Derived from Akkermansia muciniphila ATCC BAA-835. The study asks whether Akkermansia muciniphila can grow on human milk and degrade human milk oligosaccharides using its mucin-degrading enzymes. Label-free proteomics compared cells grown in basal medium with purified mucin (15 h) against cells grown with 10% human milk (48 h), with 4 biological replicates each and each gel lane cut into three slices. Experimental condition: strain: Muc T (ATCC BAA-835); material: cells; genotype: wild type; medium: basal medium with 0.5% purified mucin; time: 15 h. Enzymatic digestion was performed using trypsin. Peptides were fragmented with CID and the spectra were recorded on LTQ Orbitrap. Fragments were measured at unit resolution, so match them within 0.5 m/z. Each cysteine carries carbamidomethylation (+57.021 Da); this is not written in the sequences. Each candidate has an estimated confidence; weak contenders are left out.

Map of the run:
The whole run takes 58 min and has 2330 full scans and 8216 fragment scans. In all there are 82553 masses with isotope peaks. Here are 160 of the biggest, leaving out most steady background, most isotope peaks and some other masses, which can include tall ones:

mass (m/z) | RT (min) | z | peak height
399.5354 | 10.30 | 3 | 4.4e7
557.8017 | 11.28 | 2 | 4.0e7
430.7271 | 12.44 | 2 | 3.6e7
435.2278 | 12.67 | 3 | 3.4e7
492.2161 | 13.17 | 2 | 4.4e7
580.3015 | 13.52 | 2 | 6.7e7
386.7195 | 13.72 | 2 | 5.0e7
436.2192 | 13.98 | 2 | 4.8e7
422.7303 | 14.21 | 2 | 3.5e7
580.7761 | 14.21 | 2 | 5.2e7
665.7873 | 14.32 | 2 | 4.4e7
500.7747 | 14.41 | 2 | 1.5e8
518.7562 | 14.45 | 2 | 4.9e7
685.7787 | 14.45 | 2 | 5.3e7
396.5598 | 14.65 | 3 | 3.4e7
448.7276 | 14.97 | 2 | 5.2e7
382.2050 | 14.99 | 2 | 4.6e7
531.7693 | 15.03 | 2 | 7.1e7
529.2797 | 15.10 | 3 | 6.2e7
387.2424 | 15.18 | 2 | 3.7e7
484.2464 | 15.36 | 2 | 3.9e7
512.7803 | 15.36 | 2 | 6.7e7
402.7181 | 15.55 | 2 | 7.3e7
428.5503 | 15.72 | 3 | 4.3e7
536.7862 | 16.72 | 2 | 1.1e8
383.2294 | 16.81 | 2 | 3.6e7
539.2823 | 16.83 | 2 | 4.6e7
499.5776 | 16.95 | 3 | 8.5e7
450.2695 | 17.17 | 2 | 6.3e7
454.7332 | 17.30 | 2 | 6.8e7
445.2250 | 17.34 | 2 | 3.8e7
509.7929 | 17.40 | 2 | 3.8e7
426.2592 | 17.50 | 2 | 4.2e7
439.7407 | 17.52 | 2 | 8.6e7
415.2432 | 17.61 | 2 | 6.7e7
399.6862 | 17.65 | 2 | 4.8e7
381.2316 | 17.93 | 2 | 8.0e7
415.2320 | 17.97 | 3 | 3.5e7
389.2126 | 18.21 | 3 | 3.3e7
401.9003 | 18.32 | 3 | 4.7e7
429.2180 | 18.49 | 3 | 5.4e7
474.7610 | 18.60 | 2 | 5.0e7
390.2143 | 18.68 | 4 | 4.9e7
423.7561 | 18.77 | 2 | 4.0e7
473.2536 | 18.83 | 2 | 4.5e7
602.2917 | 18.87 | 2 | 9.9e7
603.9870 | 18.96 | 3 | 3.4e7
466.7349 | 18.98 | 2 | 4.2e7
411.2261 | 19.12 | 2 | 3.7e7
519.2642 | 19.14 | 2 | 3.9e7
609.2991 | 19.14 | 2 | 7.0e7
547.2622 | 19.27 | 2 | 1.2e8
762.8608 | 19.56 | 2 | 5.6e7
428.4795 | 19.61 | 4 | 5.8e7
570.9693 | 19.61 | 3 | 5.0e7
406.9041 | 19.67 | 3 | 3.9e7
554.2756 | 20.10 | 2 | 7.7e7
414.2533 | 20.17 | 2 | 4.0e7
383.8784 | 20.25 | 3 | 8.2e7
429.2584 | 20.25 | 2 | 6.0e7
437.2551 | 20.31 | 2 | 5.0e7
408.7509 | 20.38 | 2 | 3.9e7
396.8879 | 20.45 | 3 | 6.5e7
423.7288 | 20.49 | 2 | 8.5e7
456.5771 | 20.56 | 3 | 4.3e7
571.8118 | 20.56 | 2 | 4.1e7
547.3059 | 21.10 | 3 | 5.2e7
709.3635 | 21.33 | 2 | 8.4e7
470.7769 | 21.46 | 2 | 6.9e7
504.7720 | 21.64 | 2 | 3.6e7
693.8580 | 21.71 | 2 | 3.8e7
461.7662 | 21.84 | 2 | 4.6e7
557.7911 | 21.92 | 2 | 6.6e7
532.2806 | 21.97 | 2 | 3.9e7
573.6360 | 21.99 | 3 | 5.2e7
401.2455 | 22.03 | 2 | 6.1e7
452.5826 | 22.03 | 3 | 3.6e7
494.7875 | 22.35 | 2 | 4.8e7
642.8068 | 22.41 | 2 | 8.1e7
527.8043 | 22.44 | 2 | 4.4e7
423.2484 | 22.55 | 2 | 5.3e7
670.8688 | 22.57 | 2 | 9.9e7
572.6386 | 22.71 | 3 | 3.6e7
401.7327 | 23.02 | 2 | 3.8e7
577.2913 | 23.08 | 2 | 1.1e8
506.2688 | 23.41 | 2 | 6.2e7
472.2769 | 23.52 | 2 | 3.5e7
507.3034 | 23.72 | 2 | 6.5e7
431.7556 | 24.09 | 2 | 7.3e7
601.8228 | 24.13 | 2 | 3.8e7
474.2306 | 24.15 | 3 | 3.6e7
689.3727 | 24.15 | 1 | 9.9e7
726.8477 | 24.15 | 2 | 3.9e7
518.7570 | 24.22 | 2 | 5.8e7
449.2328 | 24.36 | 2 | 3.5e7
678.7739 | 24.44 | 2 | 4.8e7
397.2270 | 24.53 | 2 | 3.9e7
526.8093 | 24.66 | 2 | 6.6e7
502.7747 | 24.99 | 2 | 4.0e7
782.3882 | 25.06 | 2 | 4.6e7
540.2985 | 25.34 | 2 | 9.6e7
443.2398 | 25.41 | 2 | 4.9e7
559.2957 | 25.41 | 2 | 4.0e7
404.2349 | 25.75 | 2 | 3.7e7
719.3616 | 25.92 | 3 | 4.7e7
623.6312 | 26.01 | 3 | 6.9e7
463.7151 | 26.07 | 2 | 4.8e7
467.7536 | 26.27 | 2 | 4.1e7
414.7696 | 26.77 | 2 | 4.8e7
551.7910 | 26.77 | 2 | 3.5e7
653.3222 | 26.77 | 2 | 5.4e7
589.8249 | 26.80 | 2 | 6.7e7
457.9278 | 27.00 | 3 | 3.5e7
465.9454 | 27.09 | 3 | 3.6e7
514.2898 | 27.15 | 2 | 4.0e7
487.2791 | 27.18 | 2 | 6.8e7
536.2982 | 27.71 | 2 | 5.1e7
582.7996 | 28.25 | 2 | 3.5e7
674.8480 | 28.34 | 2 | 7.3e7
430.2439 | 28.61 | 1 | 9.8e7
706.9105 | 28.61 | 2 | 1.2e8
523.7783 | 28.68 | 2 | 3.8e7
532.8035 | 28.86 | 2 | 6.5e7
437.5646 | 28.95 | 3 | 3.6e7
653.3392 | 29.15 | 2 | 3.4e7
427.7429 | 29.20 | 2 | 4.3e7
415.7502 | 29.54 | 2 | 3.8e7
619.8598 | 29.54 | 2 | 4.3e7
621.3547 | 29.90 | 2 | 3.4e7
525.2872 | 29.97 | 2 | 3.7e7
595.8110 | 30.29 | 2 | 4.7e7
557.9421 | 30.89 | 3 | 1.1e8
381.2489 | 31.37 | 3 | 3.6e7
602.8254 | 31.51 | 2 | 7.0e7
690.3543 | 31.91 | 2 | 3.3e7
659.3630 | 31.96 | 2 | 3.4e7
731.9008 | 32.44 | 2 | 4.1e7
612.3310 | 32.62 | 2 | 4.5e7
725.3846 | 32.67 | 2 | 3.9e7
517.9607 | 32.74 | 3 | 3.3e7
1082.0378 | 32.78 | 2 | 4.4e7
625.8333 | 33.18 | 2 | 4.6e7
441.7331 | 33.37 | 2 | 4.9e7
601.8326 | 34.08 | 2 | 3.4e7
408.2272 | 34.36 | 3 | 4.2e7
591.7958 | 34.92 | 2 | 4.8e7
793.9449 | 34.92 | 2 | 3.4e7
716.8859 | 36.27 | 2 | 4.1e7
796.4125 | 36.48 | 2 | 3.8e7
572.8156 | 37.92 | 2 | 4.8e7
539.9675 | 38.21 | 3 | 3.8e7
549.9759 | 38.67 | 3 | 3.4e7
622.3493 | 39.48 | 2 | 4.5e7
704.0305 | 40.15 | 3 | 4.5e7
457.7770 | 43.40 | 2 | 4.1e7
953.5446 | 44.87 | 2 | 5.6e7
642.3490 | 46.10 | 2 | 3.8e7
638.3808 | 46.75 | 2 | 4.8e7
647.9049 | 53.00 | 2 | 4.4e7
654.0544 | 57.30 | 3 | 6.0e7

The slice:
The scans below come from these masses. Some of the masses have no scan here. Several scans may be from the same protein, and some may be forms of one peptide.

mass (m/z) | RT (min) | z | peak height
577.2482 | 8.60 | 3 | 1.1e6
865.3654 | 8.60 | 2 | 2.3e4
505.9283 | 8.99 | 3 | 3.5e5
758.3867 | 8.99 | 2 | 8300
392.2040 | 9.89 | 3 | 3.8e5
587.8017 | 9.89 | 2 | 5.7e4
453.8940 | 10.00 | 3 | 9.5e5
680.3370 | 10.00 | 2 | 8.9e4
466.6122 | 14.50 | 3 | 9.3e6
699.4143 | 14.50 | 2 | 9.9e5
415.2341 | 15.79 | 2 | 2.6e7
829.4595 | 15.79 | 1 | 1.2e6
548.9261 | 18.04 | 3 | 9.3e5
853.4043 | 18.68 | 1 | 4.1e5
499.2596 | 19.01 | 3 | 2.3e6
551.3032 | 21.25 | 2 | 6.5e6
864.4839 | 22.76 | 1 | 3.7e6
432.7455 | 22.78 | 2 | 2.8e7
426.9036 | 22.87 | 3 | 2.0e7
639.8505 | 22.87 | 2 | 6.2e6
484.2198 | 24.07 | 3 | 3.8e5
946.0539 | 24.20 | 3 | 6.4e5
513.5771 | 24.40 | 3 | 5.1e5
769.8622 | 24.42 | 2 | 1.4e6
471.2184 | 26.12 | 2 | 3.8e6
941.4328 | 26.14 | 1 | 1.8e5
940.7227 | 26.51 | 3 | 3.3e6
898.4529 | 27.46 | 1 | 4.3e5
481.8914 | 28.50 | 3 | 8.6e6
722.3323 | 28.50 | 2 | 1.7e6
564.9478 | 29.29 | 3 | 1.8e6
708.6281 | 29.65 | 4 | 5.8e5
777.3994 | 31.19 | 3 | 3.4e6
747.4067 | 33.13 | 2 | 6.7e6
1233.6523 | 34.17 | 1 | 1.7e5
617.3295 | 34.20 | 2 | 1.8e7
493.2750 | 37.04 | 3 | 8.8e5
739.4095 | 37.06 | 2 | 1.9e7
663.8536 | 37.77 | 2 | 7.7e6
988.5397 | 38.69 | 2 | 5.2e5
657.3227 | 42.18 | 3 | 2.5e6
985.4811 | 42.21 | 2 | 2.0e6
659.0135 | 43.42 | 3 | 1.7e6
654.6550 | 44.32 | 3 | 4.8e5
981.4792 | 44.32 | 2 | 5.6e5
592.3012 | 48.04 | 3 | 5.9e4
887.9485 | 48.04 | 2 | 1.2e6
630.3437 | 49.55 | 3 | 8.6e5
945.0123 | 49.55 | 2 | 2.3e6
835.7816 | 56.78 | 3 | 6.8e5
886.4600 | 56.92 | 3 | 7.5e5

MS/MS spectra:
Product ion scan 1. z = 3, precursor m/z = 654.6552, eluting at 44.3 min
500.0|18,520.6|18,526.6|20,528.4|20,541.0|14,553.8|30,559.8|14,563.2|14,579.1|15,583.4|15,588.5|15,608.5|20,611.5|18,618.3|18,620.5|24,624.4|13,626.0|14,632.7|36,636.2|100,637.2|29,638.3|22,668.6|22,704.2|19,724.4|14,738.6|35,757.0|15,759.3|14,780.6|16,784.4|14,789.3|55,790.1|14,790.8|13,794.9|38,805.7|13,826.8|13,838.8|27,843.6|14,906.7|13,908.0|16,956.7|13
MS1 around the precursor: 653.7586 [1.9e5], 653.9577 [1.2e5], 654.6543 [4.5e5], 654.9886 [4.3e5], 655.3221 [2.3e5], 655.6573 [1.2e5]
What it could be:
  MCGGIPVIVETTAENGWK, probability 0.60
  something else, probability 0.40
Protein: Aminotransferase (Amuc_1589, B2ULM2), if the peptide is right
Assignments: [(624.4, "y11^2+"), (704.2, "y6")]

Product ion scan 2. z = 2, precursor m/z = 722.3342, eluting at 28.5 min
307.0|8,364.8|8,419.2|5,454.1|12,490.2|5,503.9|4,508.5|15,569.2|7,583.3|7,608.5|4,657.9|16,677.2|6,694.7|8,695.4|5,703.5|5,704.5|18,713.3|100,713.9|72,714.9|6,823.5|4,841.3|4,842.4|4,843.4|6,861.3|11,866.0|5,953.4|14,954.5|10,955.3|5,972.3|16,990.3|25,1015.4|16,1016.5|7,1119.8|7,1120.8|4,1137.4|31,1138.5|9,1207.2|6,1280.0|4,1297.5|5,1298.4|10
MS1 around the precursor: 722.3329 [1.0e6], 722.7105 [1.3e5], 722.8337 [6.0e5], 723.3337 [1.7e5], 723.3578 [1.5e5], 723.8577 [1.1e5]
What it could be:
  EALDRFEEFCK, probability 0.99
Protein: Aminotransferase (Amuc_1589, B2ULM2)
Assignments: [(307.0, "y2"), (454.1, "y3"), (508.5, "y7^2+"), (569.2, "b9^2+"), (583.3, "y4"), (657.9, "y10^2+"), (713.3, "parent-H2O^2+"), (841.3, "y6-H2O"), (843.4, "b7-H2O"), (861.3, "b7"), (972.3, "b8-H2O"), (990.3, "b8"), (1015.4, "y7"), (1016.5, "y7 iso1"), (1137.4, "b9"), (1138.5, "b9 iso1")]

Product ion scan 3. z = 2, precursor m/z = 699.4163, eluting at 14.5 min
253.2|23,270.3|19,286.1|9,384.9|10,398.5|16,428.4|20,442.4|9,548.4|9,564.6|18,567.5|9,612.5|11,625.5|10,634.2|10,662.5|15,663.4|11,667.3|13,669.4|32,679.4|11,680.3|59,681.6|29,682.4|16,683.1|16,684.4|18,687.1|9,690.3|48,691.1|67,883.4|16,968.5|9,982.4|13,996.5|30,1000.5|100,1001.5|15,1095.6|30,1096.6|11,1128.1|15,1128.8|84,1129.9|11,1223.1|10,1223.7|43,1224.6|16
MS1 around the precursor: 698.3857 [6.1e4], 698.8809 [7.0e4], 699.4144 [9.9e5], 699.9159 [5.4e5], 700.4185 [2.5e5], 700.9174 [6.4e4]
What it could be:
  LRKPSDSVIVQR, probability 0.99
Protein: Large ribosomal subunit protein uL2 (rplB, B2UMT7)
Assignments: [(253.2, "b2-NH3"), (270.3, "b2"), (286.1, "y2-NH3"), (398.5, "b3"), (442.4, "b8^2+"), (548.4, "b10^2+"), (612.5, "b11^2+"), (679.4, "b6-H2O"), (680.3, "b6-NH3"), (684.4, "y6-NH3"), (690.3, "parent-H2O^2+"), (883.4, "b8"), (996.5, "b9"), (1000.5, "y9"), (1001.5, "y9 iso1"), (1095.6, "b10"), (1096.6, "b10 iso1"), (1128.8, "y10"), (1129.9, "y10 iso1"), (1223.7, "b11"), (1224.6, "b11 iso1")]

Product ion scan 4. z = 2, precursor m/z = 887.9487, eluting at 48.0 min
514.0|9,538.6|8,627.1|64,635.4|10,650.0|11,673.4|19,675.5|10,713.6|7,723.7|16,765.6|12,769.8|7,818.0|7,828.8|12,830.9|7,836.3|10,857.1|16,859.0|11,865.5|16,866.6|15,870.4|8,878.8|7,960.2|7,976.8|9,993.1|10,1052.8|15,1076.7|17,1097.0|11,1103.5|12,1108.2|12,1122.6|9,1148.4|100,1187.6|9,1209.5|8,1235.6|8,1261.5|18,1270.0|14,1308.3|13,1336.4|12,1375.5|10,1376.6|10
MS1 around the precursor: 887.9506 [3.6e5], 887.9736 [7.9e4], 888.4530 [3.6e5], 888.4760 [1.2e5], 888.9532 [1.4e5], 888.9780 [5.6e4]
What it could be:
  DLGLDIPDGVIEAYER, probability 0.90
Protein: Adenylosuccinate lyase (Amuc_1941, B2UNN8)
Assignments: [(514.0, "b5"), (627.1, "b6"), (878.8, "parent-H2O^2+"), (1148.4, "y10"), (1209.5, "a12"), (1261.5, "y11"), (1308.3, "b13")]

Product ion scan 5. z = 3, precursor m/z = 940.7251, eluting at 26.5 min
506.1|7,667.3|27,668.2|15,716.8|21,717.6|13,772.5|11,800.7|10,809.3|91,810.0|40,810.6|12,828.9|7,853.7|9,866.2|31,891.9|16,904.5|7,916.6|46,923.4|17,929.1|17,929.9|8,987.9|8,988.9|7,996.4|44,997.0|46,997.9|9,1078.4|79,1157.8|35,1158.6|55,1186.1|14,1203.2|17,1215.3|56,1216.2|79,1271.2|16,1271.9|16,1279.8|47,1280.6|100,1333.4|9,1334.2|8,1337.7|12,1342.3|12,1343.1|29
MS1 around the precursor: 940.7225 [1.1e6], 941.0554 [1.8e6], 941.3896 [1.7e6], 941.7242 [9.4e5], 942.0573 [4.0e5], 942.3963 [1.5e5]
What it could be:
  FNEDCYCTIGQVGNTQHMNEMSGK, probability 0.90
Protein: Large ribosomal subunit protein uL2 (rplB, B2UMT7)
Assignments: [(506.1, "b4"), (667.3, "y12^2+"), (716.8, "y13^2+"), (809.3, "y15^2+"), (853.7, "y22^3+"), (866.2, "y16^2+"), (891.9, "y23^3+"), (916.6, "y17^2+"), (996.4, "y18^2+"), (1078.4, "b18^2+ or y19^2+"), (1157.8, "y20^2+"), (1203.2, "b9"), (1215.3, "y21^2+"), (1271.2, "y22-H2O^2+"), (1279.8, "y22^2+"), (1333.4, "y12"), (1334.2, "y12 iso1"), (1337.7, "b23^2+")]

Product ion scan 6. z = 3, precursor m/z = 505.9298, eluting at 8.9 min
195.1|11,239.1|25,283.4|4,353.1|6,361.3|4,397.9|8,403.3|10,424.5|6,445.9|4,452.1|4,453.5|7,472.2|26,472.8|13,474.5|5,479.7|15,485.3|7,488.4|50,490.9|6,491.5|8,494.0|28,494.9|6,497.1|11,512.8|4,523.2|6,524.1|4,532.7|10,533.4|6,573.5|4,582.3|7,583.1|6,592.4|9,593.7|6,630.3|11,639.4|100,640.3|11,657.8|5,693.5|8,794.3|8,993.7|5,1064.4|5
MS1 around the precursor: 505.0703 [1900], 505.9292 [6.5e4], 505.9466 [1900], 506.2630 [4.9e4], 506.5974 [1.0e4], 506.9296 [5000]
What it could be:
  THNVAAQTTTMGKR, probability 0.99
Protein: Adenylosuccinate lyase (Amuc_1941, B2UNN8)
Assignments: [(239.1, "b2"), (353.1, "b3"), (397.9, "y7^2+"), (403.3, "b8-H2O^2+"), (452.1, "b4"), (472.2, "y13^3+"), (488.4, "y9-H2O^2+"), (491.5, "y4"), (497.1, "y9^2+"), (523.2, "b5"), (532.7, "y10^2+"), (582.3, "y11^2+"), (592.4, "y5"), (630.3, "y12-H2O^2+"), (639.4, "y12^2+"), (693.5, "y6"), (794.3, "y7"), (1064.4, "y10")]

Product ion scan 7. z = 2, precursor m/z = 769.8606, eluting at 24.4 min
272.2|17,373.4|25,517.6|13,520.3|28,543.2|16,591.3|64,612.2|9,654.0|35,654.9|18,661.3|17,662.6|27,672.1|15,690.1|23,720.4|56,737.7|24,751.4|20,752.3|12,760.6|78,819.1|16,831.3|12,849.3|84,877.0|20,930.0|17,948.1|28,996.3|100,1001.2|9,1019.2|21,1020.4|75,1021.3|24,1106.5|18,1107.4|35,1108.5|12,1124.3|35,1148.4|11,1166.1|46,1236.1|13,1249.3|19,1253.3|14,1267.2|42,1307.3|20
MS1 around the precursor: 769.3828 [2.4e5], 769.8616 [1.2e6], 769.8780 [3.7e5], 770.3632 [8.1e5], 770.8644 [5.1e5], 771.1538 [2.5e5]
What it could be:
  LTAEQFEEAM(+15.99)TPR, probability 0.99
Protein: Aminotransferase (Amuc_1589, B2ULM2)
Assignments: [(272.2, "y2"), (520.3, "y4"), (543.2, "b5"), (591.3, "y5"), (662.6, "y11^2+"), (672.1, "b6-H2O"), (690.1, "b6"), (720.4, "y6"), (760.6, "parent-H2O^2+"), (819.1, "b7"), (831.3, "y7-H2O"), (849.3, "y7"), (948.1, "b8"), (996.3, "y8"), (1001.2, "b9-H2O"), (1019.2, "b9"), (1124.3, "y9"), (1148.4, "b10-H2O"), (1249.3, "b11-H2O"), (1253.3, "y10")]

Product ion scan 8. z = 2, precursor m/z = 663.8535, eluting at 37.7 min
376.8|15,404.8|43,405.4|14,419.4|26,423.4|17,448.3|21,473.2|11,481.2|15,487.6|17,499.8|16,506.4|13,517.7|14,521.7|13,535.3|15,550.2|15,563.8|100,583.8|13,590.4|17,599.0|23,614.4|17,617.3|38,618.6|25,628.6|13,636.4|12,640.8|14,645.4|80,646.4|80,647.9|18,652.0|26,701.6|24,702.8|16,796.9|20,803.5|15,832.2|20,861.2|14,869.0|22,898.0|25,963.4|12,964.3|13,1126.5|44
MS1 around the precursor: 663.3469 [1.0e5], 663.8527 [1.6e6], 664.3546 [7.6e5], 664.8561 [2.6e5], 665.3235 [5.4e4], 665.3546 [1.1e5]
What it could be:
  ISYCTTLDILK, probability 0.90
Protein: Aminotransferase (Amuc_1589, B2ULM2)
Assignments: [(563.8, "y9^2+"), (803.5, "y7"), (963.4, "y8"), (1126.5, "y9")]

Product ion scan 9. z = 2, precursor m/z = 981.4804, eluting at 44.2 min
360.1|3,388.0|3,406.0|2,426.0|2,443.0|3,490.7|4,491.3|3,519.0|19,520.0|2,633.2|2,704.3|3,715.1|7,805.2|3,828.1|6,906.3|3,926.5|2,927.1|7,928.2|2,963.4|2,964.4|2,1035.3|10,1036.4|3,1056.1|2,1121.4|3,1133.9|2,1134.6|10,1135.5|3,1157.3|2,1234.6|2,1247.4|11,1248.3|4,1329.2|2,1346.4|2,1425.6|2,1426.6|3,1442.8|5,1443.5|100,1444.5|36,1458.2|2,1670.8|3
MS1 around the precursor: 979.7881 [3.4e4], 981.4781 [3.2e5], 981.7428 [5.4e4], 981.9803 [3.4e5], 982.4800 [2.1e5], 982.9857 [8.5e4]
What it could be:
  MCGGIPVIVETTAENGWK, probability 0.99
Protein: Aminotransferase (Amuc_1589, B2ULM2)
Assignments: [(388.0, "b4-H2O"), (406.0, "b4"), (519.0, "b5"), (520.0, "b5 iso1"), (633.2, "y5"), (704.3, "y6"), (715.1, "b7"), (805.2, "y7"), (828.1, "b8"), (906.3, "y8"), (927.1, "b9"), (928.2, "b9 iso1"), (1035.3, "y9"), (1036.4, "y9 iso1"), (1134.6, "y10"), (1135.5, "y10 iso1"), (1157.3, "b11"), (1247.4, "y11"), (1248.3, "y11 iso1"), (1346.4, "y12"), (1425.6, "y13-H2O"), (1426.6, "y13-NH3"), (1443.5, "y13"), (1444.5, "y13 iso1"), (1670.8, "y16")]

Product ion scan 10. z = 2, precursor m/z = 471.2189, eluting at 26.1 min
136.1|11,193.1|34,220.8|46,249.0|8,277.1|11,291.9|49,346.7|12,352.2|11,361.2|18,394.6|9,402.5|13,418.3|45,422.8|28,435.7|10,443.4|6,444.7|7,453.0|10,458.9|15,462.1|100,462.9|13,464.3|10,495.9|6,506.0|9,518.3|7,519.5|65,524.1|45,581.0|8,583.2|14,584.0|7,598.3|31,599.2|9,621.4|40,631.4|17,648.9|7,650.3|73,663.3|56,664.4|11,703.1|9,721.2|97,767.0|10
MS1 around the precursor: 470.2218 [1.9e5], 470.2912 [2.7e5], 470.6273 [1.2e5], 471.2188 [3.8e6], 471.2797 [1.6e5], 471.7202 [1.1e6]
What it could be:
  GYAMTGWR, probability 0.99
Protein: Aminotransferase (Amuc_1589, B2ULM2)
Assignments: [(136.1, "Y immonium"), (193.1, "a2"), (220.8, "b2"), (291.9, "b3"), (361.2, "y2 or y6^2+"), (418.3, "y3"), (462.1, "parent-H2O^2+"), (506.0, "b5-H2O"), (519.5, "y4"), (524.1, "b5"), (581.0, "b6"), (650.3, "y5"), (703.1, "y6-H2O"), (721.2, "y6"), (767.0, "b7")]

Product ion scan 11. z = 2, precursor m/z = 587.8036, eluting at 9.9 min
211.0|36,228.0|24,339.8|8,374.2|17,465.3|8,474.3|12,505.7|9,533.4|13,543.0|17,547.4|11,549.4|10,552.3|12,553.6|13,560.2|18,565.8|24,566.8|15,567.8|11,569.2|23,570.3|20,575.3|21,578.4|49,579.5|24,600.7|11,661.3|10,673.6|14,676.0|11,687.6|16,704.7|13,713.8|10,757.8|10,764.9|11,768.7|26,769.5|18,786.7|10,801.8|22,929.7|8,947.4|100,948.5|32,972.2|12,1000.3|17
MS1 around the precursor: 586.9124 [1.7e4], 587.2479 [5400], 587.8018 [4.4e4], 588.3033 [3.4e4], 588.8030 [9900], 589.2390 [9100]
What it could be:
  ARPYSPEQAR, probability 0.99
Protein: Extracellular solute-binding protein family 5 (Amuc_1853, B2UN56)
Assignments: [(211.0, "b2-NH3"), (228.0, "b2"), (374.2, "y3"), (465.3, "b8^2+ or y8-H2O^2+"), (474.3, "y8^2+"), (552.3, "y9^2+"), (575.3, "b5"), (578.4, "parent-H2O^2+"), (947.4, "y8"), (948.5, "y8 iso1"), (1000.3, "b9")]

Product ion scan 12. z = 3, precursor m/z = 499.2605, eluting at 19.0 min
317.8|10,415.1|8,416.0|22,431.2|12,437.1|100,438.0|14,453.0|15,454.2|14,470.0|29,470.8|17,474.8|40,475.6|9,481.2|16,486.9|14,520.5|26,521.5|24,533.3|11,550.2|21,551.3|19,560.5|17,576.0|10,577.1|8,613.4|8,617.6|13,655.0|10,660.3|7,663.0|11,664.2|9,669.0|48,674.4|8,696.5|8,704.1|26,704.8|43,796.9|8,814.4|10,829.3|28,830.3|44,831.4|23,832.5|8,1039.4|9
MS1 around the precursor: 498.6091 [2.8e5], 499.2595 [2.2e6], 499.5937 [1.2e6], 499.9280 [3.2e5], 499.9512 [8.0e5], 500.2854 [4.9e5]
What it could be: unidentified

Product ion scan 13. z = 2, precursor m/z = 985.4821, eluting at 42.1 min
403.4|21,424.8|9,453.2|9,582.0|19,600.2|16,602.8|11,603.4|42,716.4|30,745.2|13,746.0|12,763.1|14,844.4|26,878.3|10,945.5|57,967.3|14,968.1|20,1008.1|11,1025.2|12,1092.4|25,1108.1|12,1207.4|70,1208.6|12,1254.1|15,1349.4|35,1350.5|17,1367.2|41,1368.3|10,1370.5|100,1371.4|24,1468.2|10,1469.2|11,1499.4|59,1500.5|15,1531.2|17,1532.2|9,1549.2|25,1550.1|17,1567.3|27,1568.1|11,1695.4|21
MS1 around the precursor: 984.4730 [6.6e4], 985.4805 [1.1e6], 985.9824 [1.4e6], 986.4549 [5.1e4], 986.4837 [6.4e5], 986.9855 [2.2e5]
What it could be:
  ENNLEYDFTQITVGAGAK, probability 0.99
Protein: Aminotransferase (Amuc_1589, B2ULM2)
Assignments: [(582.0, "b5-H2O"), (600.2, "b5"), (603.4, "y7"), (716.4, "y8"), (745.2, "b6-H2O"), (763.1, "b6"), (844.4, "y9"), (878.3, "b7"), (945.5, "y10"), (1008.1, "b8-NH3"), (1025.2, "b8"), (1092.4, "y11"), (1207.4, "y12"), (1208.6, "y12 iso1"), (1254.1, "b10"), (1349.4, "b11-H2O"), (1367.2, "b11"), (1368.3, "b11 iso1"), (1370.5, "y13"), (1371.4, "y13 iso1"), (1499.4, "y14"), (1500.5, "y14 iso1"), (1695.4, "b15")]

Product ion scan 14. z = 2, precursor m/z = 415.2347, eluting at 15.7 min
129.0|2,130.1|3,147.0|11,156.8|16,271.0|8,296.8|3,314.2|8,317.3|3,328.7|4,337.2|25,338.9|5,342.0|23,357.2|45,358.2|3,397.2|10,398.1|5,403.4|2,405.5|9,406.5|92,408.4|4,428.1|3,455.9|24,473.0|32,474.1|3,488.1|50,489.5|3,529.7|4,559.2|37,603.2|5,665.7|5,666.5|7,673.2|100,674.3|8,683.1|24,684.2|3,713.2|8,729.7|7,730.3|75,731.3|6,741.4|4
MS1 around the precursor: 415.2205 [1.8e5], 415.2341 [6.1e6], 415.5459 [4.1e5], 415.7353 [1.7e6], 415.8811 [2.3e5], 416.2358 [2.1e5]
What it could be:
  VGNAMPLK, probability 0.99
Protein: Large ribosomal subunit protein uL2 (rplB, B2UMT7)
Assignments: [(147.0, "y1"), (156.8, "b2"), (271.0, "b3"), (337.2, "y6^2+"), (342.0, "b4"), (357.2, "y3"), (358.2, "y3 iso1"), (473.0, "b5"), (474.1, "b5 iso1"), (488.1, "y4"), (559.2, "y5"), (673.2, "y6"), (674.3, "y6 iso1"), (683.1, "b7"), (684.2, "b7 iso1"), (713.2, "y7-NH3"), (730.3, "y7"), (731.3, "y7 iso1")]

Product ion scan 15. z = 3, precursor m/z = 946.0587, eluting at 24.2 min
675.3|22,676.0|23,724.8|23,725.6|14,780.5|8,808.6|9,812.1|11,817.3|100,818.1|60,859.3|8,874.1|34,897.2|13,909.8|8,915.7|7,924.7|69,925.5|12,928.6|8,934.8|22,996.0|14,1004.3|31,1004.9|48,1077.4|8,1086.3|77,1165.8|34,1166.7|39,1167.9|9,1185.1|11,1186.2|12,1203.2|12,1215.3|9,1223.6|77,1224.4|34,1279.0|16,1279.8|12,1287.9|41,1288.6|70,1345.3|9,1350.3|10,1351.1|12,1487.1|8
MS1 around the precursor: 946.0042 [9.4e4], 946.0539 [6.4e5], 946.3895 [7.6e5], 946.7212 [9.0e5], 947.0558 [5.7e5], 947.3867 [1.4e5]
Compared with scan 5, the neutral mass is about 16.00 Da heavier. Recurring here: scan 5's b9. Moved by the same mass, divided by the ion's charge: scan 5's y12^2+ to 675.3, y13^2+ to 724.8, y15^2+ to 817.3, y16^2+ to 874.1, y17^2+ to 924.7.
What it could be:
  FNEDCYCTIGQVGNTQHMNEM(+15.99)SGK, probability 0.50
  FNEDCYCTIGQVGNTQHM(+15.99)NEMSGK, probability 0.45
The fragments leave the site open.
Protein: Large ribosomal subunit protein uL2 (rplB, B2UMT7)
Assignments for the leading candidate: [(675.3, "y12^2+"), (724.8, "y13^2+"), (812.1, "y7 or b6-NH3"), (817.3, "y15^2+"), (859.3, "y22^3+"), (874.1, "y16^2+"), (897.2, "y23^3+"), (924.7, "y17^2+"), (1004.9, "y18^2+"), (1077.4, "y9"), (1086.3, "y19^2+"), (1165.8, "y20^2+"), (1203.2, "b9"), (1223.6, "y21^2+"), (1279.0, "y22-H2O^2+"), (1287.9, "y22^2+"), (1345.3, "y23^2+ or b23^2+")]

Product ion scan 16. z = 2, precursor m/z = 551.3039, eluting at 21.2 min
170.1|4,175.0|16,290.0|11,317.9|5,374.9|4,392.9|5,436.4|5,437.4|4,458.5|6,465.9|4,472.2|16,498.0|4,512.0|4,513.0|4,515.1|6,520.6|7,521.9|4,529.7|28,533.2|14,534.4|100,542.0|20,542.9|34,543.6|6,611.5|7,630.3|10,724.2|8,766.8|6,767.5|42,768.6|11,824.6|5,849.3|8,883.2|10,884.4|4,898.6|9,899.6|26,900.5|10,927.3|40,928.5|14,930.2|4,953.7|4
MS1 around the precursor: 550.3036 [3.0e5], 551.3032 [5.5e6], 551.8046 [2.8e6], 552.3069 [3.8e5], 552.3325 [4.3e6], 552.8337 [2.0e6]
What it could be:
  WMGVRPTVR, probability 0.98
Protein: Large ribosomal subunit protein uL2 (rplB, B2UMT7)
Assignments: [(175.0, "y1"), (290.0, "a2"), (317.9, "b2"), (392.9, "y7^2+"), (472.2, "y4"), (630.3, "b5"), (898.6, "y8-NH3"), (927.3, "b8")]

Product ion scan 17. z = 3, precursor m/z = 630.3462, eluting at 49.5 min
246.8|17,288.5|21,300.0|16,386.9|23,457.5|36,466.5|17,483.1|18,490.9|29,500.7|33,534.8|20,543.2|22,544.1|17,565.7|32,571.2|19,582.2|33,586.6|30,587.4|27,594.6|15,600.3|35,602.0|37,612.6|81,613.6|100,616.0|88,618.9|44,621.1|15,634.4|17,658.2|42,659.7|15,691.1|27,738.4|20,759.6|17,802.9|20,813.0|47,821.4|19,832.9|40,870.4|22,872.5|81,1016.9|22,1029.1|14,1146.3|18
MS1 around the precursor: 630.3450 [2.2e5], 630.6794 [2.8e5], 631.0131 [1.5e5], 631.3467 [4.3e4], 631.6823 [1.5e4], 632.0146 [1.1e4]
What it could be:
  MDMISPSIAALTPSLTLK, probability 0.90
Protein: Aminotransferase (Amuc_1589, B2ULM2)
Assignments: [(246.8, "b2"), (490.9, "b4"), (543.2, "y5-H2O"), (565.7, "b11^2+"), (616.0, "b12^2+"), (658.2, "y6"), (870.4, "y17-H2O^2+"), (872.5, "y8")]

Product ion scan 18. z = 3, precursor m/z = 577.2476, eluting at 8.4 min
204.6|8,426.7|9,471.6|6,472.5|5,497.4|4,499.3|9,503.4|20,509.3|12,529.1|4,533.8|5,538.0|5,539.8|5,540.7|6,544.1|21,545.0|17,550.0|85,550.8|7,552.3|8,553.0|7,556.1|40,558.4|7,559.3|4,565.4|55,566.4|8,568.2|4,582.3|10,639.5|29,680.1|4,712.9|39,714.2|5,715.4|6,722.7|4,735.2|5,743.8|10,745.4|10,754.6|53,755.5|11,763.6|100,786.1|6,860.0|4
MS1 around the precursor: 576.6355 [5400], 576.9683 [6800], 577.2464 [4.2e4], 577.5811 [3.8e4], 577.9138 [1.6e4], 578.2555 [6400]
What it could be:
  GM(+15.99)TM(+15.99)NPVDHPNGGGEGK, probability 0.99
Protein: Large ribosomal subunit protein uL2 (rplB, B2UMT7)
Assignments: [(426.7, "y9^2+ or y13^3+"), (499.3, "b9-H2O^2+"), (503.4, "y15-H2O^3+"), (509.3, "y15^3+"), (533.8, "y11^2+"), (582.3, "y12^2+"), (639.5, "y13^2+"), (712.9, "y14^2+"), (715.4, "y8"), (745.4, "b7-H2O"), (763.6, "y15^2+ or b15^2+")]

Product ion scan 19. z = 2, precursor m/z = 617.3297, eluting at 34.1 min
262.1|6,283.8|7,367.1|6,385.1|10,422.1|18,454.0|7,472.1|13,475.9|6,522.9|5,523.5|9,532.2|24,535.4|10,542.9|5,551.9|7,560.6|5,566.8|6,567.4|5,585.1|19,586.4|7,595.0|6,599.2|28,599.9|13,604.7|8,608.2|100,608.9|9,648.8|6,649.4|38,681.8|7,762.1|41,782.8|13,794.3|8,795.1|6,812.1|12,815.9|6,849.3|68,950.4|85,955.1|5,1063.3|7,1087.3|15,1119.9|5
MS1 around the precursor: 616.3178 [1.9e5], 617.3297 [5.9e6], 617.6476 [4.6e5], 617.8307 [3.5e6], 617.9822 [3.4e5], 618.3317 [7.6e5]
What it could be:
  LGLTSLNLCDK, probability 0.99
Protein: Aminotransferase (Amuc_1589, B2ULM2)
Assignments: [(262.1, "y2"), (367.1, "b4-H2O"), (385.1, "b4"), (422.1, "y3"), (454.0, "b5-H2O"), (472.1, "b5"), (532.2, "y9^2+"), (560.6, "y10^2+"), (585.1, "b6"), (608.2, "parent-H2O^2+"), (649.4, "y5"), (762.1, "y6"), (794.3, "b8-H2O"), (812.1, "b8"), (849.3, "y7"), (950.4, "y8"), (1063.3, "y9"), (1087.3, "b10")]

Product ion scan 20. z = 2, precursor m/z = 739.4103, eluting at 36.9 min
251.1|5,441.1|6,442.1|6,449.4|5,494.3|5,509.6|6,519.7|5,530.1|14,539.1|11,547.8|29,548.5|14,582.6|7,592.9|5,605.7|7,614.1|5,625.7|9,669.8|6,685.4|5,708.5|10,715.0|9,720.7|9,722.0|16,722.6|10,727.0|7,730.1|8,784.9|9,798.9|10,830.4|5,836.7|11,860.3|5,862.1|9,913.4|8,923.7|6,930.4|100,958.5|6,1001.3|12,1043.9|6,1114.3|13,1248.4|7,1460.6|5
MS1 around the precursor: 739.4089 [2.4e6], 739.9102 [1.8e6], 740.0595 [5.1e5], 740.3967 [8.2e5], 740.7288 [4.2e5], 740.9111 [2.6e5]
What it could be:
  SYILAPTGLQVGMK, probability 0.90
Protein: Large ribosomal subunit protein uL2 (rplB, B2UMT7)
Assignments: [(251.1, "b2"), (530.1, "b5-H2O"), (547.8, "b5"), (614.1, "y12^2+"), (730.1, "parent-H2O^2+"), (913.4, "y9-NH3"), (930.4, "y9"), (1001.3, "y10"), (1114.3, "y11")]

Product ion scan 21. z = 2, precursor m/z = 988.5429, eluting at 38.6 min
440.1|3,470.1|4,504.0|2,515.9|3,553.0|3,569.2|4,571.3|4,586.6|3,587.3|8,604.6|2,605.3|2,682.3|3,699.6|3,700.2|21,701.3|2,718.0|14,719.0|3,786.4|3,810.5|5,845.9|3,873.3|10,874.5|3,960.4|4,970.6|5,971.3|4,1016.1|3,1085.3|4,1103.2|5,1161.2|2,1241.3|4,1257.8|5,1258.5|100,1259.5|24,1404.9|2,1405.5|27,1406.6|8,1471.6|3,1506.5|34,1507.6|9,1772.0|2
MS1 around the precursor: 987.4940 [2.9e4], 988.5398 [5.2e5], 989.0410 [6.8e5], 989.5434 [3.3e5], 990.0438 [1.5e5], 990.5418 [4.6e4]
What it could be:
  LTAAITFPNSSPSLASTLGK, probability 0.90
Protein: Extracellular solute-binding protein family 5 (Amuc_1853, B2UN56)
Assignments: [(470.1, "b5"), (571.3, "b6"), (700.2, "b7-H2O"), (701.3, "b7-H2O iso1"), (810.5, "y16^2+"), (845.9, "y17^2+"), (873.3, "y9"), (874.5, "y9 iso1"), (960.4, "y10"), (1085.3, "b11-H2O"), (1258.5, "y13"), (1259.5, "y13 iso1"), (1405.5, "y14"), (1406.6, "y14 iso1"), (1471.6, "b15"), (1506.5, "y15"), (1507.6, "y15 iso1")]

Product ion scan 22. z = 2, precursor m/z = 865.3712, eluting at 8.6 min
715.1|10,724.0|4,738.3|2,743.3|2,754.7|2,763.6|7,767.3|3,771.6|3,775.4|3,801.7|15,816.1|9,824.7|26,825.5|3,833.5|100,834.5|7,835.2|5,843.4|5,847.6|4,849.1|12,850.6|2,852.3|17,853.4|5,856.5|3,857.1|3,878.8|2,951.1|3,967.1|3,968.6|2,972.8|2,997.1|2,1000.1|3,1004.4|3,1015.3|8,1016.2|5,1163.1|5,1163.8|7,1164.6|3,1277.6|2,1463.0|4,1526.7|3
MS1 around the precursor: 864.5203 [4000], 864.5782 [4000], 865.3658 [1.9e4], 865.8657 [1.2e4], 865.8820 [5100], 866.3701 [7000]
What it could be:
  GM(+15.99)TM(+15.99)NPVDHPNGGGEGK, probability 0.90
Protein: Large ribosomal subunit protein uL2 (rplB, B2UMT7)
Assignments: [(715.1, "y8"), (852.3, "y9"), (853.4, "y9 iso1"), (856.5, "parent-H2O^2+"), (1015.3, "b9"), (1016.2, "b9 iso1"), (1277.6, "y13"), (1526.7, "b15")]

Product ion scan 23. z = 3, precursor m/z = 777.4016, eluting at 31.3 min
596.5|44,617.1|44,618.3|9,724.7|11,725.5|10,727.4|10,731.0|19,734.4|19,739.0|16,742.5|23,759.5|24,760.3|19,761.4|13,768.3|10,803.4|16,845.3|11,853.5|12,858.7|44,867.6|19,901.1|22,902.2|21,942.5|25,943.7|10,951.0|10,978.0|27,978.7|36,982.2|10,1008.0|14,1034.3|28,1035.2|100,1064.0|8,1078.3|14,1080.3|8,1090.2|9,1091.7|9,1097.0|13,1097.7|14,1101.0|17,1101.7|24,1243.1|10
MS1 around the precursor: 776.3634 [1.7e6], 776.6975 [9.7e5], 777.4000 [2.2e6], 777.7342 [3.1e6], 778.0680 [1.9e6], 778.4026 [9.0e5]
What it could be: not identified

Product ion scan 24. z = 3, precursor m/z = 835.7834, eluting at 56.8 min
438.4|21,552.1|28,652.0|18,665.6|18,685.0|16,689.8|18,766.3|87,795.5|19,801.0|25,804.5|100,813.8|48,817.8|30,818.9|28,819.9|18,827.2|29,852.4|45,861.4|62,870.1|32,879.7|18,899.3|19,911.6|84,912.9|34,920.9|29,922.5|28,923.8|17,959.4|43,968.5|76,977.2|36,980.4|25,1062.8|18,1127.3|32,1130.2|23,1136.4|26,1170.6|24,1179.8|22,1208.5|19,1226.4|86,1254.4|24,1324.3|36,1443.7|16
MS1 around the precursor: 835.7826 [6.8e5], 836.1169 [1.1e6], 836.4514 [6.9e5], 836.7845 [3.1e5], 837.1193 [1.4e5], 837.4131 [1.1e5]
What it could be:
  HVSIASLSPELYDLTITINGFSK, probability 0.99
Protein: Aminotransferase (Amuc_1589, B2ULM2)
Assignments: [(552.1, "y5"), (766.3, "y7"), (795.5, "b8"), (813.8, "b15^2+"), (861.4, "b16-H2O^2+ or y8-H2O"), (870.1, "b16^2+"), (899.3, "y16^2+"), (920.9, "b17^2+"), (968.5, "b18-H2O^2+"), (977.2, "b18^2+"), (980.4, "y9"), (1062.8, "b20^2+"), (1136.4, "b21^2+"), (1179.8, "b22^2+"), (1208.5, "y11")]

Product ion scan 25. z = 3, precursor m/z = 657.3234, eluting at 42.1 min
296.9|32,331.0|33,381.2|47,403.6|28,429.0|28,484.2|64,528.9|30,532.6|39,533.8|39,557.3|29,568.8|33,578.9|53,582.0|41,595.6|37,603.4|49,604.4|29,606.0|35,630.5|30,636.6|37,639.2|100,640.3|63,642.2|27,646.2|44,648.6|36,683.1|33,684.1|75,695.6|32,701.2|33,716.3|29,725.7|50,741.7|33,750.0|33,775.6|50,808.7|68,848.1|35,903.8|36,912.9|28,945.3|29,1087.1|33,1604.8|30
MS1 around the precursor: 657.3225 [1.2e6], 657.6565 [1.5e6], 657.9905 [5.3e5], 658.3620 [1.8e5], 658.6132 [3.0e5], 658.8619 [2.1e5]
Same neutral mass as scan 13, in a different charge state and at about the same time. Recurring here: scan 13's y7, y8 and y10.
What it could be:
  ENNLEYDFTQITVGAGAK, probability 0.90
Protein: Aminotransferase (Amuc_1589, B2ULM2)
Assignments: [(603.4, "y7"), (684.1, "b11^2+"), (716.3, "y8"), (775.6, "b13-H2O^2+"), (912.9, "b17^2+"), (945.3, "y10")]

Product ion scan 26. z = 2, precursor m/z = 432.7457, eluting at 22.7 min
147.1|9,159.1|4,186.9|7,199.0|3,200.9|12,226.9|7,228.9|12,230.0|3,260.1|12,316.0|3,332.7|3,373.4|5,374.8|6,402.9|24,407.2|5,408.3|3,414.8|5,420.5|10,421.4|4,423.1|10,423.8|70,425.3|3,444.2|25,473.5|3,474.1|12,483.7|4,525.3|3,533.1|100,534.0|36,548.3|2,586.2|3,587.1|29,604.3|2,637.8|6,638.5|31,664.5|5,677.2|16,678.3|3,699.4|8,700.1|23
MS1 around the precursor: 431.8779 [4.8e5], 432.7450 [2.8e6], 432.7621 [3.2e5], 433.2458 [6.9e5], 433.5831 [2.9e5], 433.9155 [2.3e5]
What it could be:
  EAGYALIK, probability 0.98
Protein: Large ribosomal subunit protein uL2 (rplB, B2UMT7)
Assignments: [(147.1, "y1"), (200.9, "b2"), (260.1, "y2"), (332.7, "y6^2+"), (373.4, "y3"), (423.8, "parent-H2O^2+"), (444.2, "y4"), (474.1, "b5-H2O"), (587.1, "b6-H2O"), (664.5, "y6"), (700.1, "b7-H2O")]

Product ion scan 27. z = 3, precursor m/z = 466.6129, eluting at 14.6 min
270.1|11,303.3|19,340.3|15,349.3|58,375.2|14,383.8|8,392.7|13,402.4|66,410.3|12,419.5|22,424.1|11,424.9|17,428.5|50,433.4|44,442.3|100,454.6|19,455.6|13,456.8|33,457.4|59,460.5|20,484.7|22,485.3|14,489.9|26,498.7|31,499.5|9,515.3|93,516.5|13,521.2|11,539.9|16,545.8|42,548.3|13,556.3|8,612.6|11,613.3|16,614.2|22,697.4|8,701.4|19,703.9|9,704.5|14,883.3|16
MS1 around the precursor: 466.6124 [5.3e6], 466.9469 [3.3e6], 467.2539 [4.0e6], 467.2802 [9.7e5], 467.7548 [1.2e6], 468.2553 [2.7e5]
Same neutral mass as scan 3, at another charge and at about the same time. Shared peaks include scan 3's b2, b8^2+, b10^2+ and b11^2+.
What it could be:
  LRKPSDSVIVQR, probability 0.99
Protein: Large ribosomal subunit protein uL2 (rplB, B2UMT7)
Assignments: [(270.1, "b2"), (303.3, "y2"), (340.3, "b6-H2O^2+"), (349.3, "b6^2+"), (383.8, "b7-H2O^2+"), (392.7, "b7^2+"), (402.4, "y3"), (433.4, "b8-H2O^2+"), (442.3, "b8^2+"), (489.9, "b9-H2O^2+"), (498.7, "b9^2+"), (515.3, "y4"), (516.5, "y4 iso1"), (548.3, "b10^2+"), (612.6, "b11^2+"), (614.2, "y5"), (697.4, "b6"), (701.4, "y6")]

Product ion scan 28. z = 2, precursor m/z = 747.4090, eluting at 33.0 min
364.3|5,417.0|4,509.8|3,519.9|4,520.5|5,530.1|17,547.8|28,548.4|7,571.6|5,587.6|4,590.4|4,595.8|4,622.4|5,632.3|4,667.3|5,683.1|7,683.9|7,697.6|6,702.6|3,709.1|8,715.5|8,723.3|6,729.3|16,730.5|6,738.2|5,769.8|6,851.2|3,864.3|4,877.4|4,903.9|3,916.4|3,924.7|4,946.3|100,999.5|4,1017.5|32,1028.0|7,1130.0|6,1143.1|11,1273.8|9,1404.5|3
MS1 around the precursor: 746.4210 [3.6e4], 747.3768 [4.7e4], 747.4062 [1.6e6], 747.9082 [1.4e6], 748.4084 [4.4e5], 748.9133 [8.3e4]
Relative to scan 20, the neutral mass is about 16.00 Da heavier. Shifted by that mass, divided by the ion's charge: scan 20's y9 to 946.3, y10 to 1017.5, y12^2+ to 622.4.
What it could be:
  SYILAPTGLQVGM(+15.99)K, probability 0.90
Protein: Large ribosomal subunit protein uL2 (rplB, B2UMT7)
Assignments: [(364.3, "b3"), (520.5, "a5"), (530.1, "b5-H2O"), (548.4, "b5"), (622.4, "y12^2+"), (729.3, "b7-NH3"), (730.5, "b7-NH3 iso1"), (916.4, "b9"), (946.3, "y9"), (999.5, "y10-H2O"), (1017.5, "y10")]

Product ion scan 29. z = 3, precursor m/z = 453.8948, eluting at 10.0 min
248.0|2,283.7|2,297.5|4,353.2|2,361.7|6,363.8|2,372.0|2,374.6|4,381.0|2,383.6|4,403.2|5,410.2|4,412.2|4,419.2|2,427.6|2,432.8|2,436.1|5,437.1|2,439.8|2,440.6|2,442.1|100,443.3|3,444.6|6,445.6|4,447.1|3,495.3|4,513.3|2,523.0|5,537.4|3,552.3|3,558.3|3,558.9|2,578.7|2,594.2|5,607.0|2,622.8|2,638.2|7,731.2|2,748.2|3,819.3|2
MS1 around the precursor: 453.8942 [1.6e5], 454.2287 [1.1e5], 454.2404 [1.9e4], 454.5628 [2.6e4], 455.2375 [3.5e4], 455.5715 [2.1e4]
What it could be:
  THNVAAQTTTMGK, probability 0.99
Protein: Adenylosuccinate lyase (Amuc_1941, B2UNN8)
Assignments: [(297.5, "b6^2+"), (361.7, "b7^2+"), (383.6, "y7^2+"), (412.2, "b8^2+"), (436.1, "y4"), (437.1, "y4 iso1"), (578.7, "b11^2+"), (594.2, "b6"), (638.2, "y6")]

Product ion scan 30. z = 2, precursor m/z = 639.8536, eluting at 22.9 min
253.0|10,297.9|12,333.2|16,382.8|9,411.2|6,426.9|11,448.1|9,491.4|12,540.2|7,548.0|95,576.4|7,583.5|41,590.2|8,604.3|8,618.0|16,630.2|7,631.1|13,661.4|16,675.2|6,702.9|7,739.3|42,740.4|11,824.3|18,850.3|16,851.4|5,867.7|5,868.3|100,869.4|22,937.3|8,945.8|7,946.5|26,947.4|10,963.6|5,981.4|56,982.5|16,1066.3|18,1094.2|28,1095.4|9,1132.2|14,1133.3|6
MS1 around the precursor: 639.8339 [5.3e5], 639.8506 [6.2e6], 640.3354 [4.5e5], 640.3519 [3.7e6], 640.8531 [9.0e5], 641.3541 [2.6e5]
What it could be:
  IALIEYKDGEK, probability 0.99
Protein: Large ribosomal subunit protein uL2 (rplB, B2UMT7)
Assignments: [(297.9, "b3"), (333.2, "y3"), (411.2, "b4"), (448.1, "y4"), (491.4, "y8^2+"), (540.2, "b5"), (548.0, "y9^2+"), (576.4, "y5"), (583.5, "y10^2+"), (631.1, "parent-H2O^2+"), (739.3, "y6"), (740.4, "y6 iso1"), (850.3, "y7-H2O"), (868.3, "y7"), (869.4, "y7 iso1"), (946.5, "b8"), (947.4, "b8 iso1"), (963.6, "y8-H2O"), (981.4, "y8"), (982.5, "y8 iso1")]

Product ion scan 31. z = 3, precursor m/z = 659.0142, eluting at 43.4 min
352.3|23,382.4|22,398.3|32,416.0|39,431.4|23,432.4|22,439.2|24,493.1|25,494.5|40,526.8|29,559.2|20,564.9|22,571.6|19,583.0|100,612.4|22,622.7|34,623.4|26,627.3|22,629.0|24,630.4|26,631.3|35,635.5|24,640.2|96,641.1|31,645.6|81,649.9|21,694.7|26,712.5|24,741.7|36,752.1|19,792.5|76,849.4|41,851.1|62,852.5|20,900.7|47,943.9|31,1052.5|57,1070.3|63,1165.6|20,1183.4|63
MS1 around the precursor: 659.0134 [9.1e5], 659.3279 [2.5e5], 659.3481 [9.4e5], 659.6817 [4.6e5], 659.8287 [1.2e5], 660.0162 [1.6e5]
What it could be:
  GAVGTQLDQLSLFGQDAVR, probability 0.60
  something else, probability 0.40
Protein: Adenylosuccinate lyase (Amuc_1941, B2UNN8), if the peptide is right
Assignments: [(526.8, "b11-H2O^2+"), (627.3, "b7"), (645.6, "y6"), (694.7, "b14^2+"), (792.5, "y7"), (851.1, "b17^2+"), (900.7, "b18^2+"), (1165.6, "b12-H2O")]

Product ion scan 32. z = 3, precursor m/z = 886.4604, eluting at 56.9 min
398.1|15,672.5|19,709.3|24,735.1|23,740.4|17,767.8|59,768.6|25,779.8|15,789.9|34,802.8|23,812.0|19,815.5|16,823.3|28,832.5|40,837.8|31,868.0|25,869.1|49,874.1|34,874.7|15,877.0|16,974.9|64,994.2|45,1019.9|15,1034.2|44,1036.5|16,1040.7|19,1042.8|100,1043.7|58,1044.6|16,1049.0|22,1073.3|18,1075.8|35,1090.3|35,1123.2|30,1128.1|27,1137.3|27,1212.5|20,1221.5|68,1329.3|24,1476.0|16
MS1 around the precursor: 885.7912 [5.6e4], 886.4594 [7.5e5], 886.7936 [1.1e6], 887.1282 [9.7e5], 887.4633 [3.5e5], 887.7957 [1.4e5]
What it could be:
  LSAIPNISVVEPQGAFYFFVDTSR, probability 0.60
  something else, probability 0.40
Protein: Aminotransferase (Amuc_1589, B2ULM2), if the peptide is right
Assignments: [(709.3, "b7"), (767.8, "y13^2+"), (812.0, "b16^2+"), (823.3, "y14-H2O^2+"), (832.5, "y14^2+"), (974.9, "y17^2+"), (994.2, "b10"), (1034.2, "y8"), (1040.7, "b19^2+"), (1090.3, "b20^2+"), (1123.2, "b11"), (1137.3, "y20^2+")]

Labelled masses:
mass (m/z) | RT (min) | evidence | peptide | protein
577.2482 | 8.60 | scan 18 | GM(+15.99)TM(+15.99)NPVDHPNGGGEGK | rplB
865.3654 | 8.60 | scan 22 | GM(+15.99)TM(+15.99)NPVDHPNGGGEGK | rplB
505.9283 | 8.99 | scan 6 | THNVAAQTTTMGKR | Adenylosuccinate lyase (B2UNN8)
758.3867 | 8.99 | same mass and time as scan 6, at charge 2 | THNVAAQTTTMGKR | Adenylosuccinate lyase (B2UNN8)
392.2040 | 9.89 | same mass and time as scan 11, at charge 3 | ARPYSPEQAR | Extracellular solute-binding protein family 5 (B2UN56)
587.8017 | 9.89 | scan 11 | ARPYSPEQAR | Extracellular solute-binding protein family 5 (B2UN56)
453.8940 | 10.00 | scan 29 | THNVAAQTTTMGK | Adenylosuccinate lyase (B2UNN8)
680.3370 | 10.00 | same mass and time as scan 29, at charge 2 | THNVAAQTTTMGK | Adenylosuccinate lyase (B2UNN8)
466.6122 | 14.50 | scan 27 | LRKPSDSVIVQR | rplB
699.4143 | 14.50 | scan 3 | LRKPSDSVIVQR | rplB
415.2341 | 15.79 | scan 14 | VGNAMPLK | rplB
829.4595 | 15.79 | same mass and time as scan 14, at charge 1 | VGNAMPLK | rplB
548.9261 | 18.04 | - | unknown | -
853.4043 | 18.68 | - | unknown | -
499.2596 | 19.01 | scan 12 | unknown | -
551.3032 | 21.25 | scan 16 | WMGVRPTVR | rplB
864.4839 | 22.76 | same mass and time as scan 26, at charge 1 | EAGYALIK | rplB
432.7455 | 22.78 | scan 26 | EAGYALIK | rplB
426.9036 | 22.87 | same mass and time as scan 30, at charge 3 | IALIEYKDGEK | rplB
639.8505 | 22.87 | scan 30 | IALIEYKDGEK | rplB
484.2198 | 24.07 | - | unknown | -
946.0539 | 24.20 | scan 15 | FNEDCYCTIGQVGNTQHMNEM(+15.99)SGK (site uncertain) | rplB
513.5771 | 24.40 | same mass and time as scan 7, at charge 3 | LTAEQFEEAM(+15.99)TPR | Aminotransferase (B2ULM2)
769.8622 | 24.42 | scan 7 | LTAEQFEEAM(+15.99)TPR | Aminotransferase (B2ULM2)
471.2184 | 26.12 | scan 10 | GYAMTGWR | Aminotransferase (B2ULM2)
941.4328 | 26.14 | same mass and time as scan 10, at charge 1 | GYAMTGWR | Aminotransferase (B2ULM2)
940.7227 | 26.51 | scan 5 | FNEDCYCTIGQVGNTQHMNEMSGK | rplB
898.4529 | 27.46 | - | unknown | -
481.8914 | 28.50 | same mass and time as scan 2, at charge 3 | EALDRFEEFCK | Aminotransferase (B2ULM2)
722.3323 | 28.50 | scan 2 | EALDRFEEFCK | Aminotransferase (B2ULM2)
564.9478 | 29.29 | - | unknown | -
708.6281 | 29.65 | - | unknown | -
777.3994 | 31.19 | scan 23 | unknown | -
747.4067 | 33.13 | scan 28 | SYILAPTGLQVGM(+15.99)K | rplB
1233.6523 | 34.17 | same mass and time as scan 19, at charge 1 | LGLTSLNLCDK | Aminotransferase (B2ULM2)
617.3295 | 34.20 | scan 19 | LGLTSLNLCDK | Aminotransferase (B2ULM2)
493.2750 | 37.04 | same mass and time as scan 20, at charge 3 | SYILAPTGLQVGMK | rplB
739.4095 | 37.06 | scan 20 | SYILAPTGLQVGMK | rplB
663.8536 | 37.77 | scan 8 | ISYCTTLDILK | Aminotransferase (B2ULM2)
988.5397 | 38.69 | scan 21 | LTAAITFPNSSPSLASTLGK | Extracellular solute-binding protein family 5 (B2UN56)
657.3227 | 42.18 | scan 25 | ENNLEYDFTQITVGAGAK | Aminotransferase (B2ULM2)
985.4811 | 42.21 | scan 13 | ENNLEYDFTQITVGAGAK | Aminotransferase (B2ULM2)
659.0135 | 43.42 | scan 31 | GAVGTQLDQLSLFGQDAVR (uncertain) | Adenylosuccinate lyase (B2UNN8), if the peptide is right
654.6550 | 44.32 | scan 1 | MCGGIPVIVETTAENGWK (uncertain) | Aminotransferase (B2ULM2), if the peptide is right
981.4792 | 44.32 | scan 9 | MCGGIPVIVETTAENGWK | Aminotransferase (B2ULM2)
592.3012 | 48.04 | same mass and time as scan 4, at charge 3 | DLGLDIPDGVIEAYER | Adenylosuccinate lyase (B2UNN8)
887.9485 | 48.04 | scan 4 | DLGLDIPDGVIEAYER | Adenylosuccinate lyase (B2UNN8)
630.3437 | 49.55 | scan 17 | MDMISPSIAALTPSLTLK | Aminotransferase (B2ULM2)
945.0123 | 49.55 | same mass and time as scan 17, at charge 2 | MDMISPSIAALTPSLTLK | Aminotransferase (B2ULM2)
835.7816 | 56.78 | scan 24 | HVSIASLSPELYDLTITINGFSK | Aminotransferase (B2ULM2)
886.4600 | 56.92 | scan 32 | LSAIPNISVVEPQGAFYFFVDTSR (uncertain) | Aminotransferase (B2ULM2), if the peptide is right

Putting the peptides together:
- Scans 2, 7, 8, 9, 10, 13, 17, 19, 24 and 25: 9 peptides of Aminotransferase (Amuc_1589, B2ULM2). These scans cover residues 1-18, 84-101, 134-164, 216-246, 332-342 and 365-386 of its 388 residues. Scans 1 and 32 may belong here too.
- Scans 3, 5, 14, 15, 16, 18, 20, 22, 26, 27, 28 and 30: 8 peptides of Large ribosomal subunit protein uL2 (rplB, B2UMT7). These scans cover residues 91-115, 126-133, 168-175, 184-207, 213-238 and 263-274 of its 278 residues.
- Scans 4, 6 and 29: 3 peptides of Adenylosuccinate lyase (Amuc_1941, B2UNN8). These scans cover residues 43-58 and 147-160 of its 474 residues. Scan 31 may belong here too.
- Scans 11 and 21: 2 peptides of Extracellular solute-binding protein family 5 (Amuc_1853, B2UN56). These scans cover residues 461-470 and 495-514 of its 734 residues.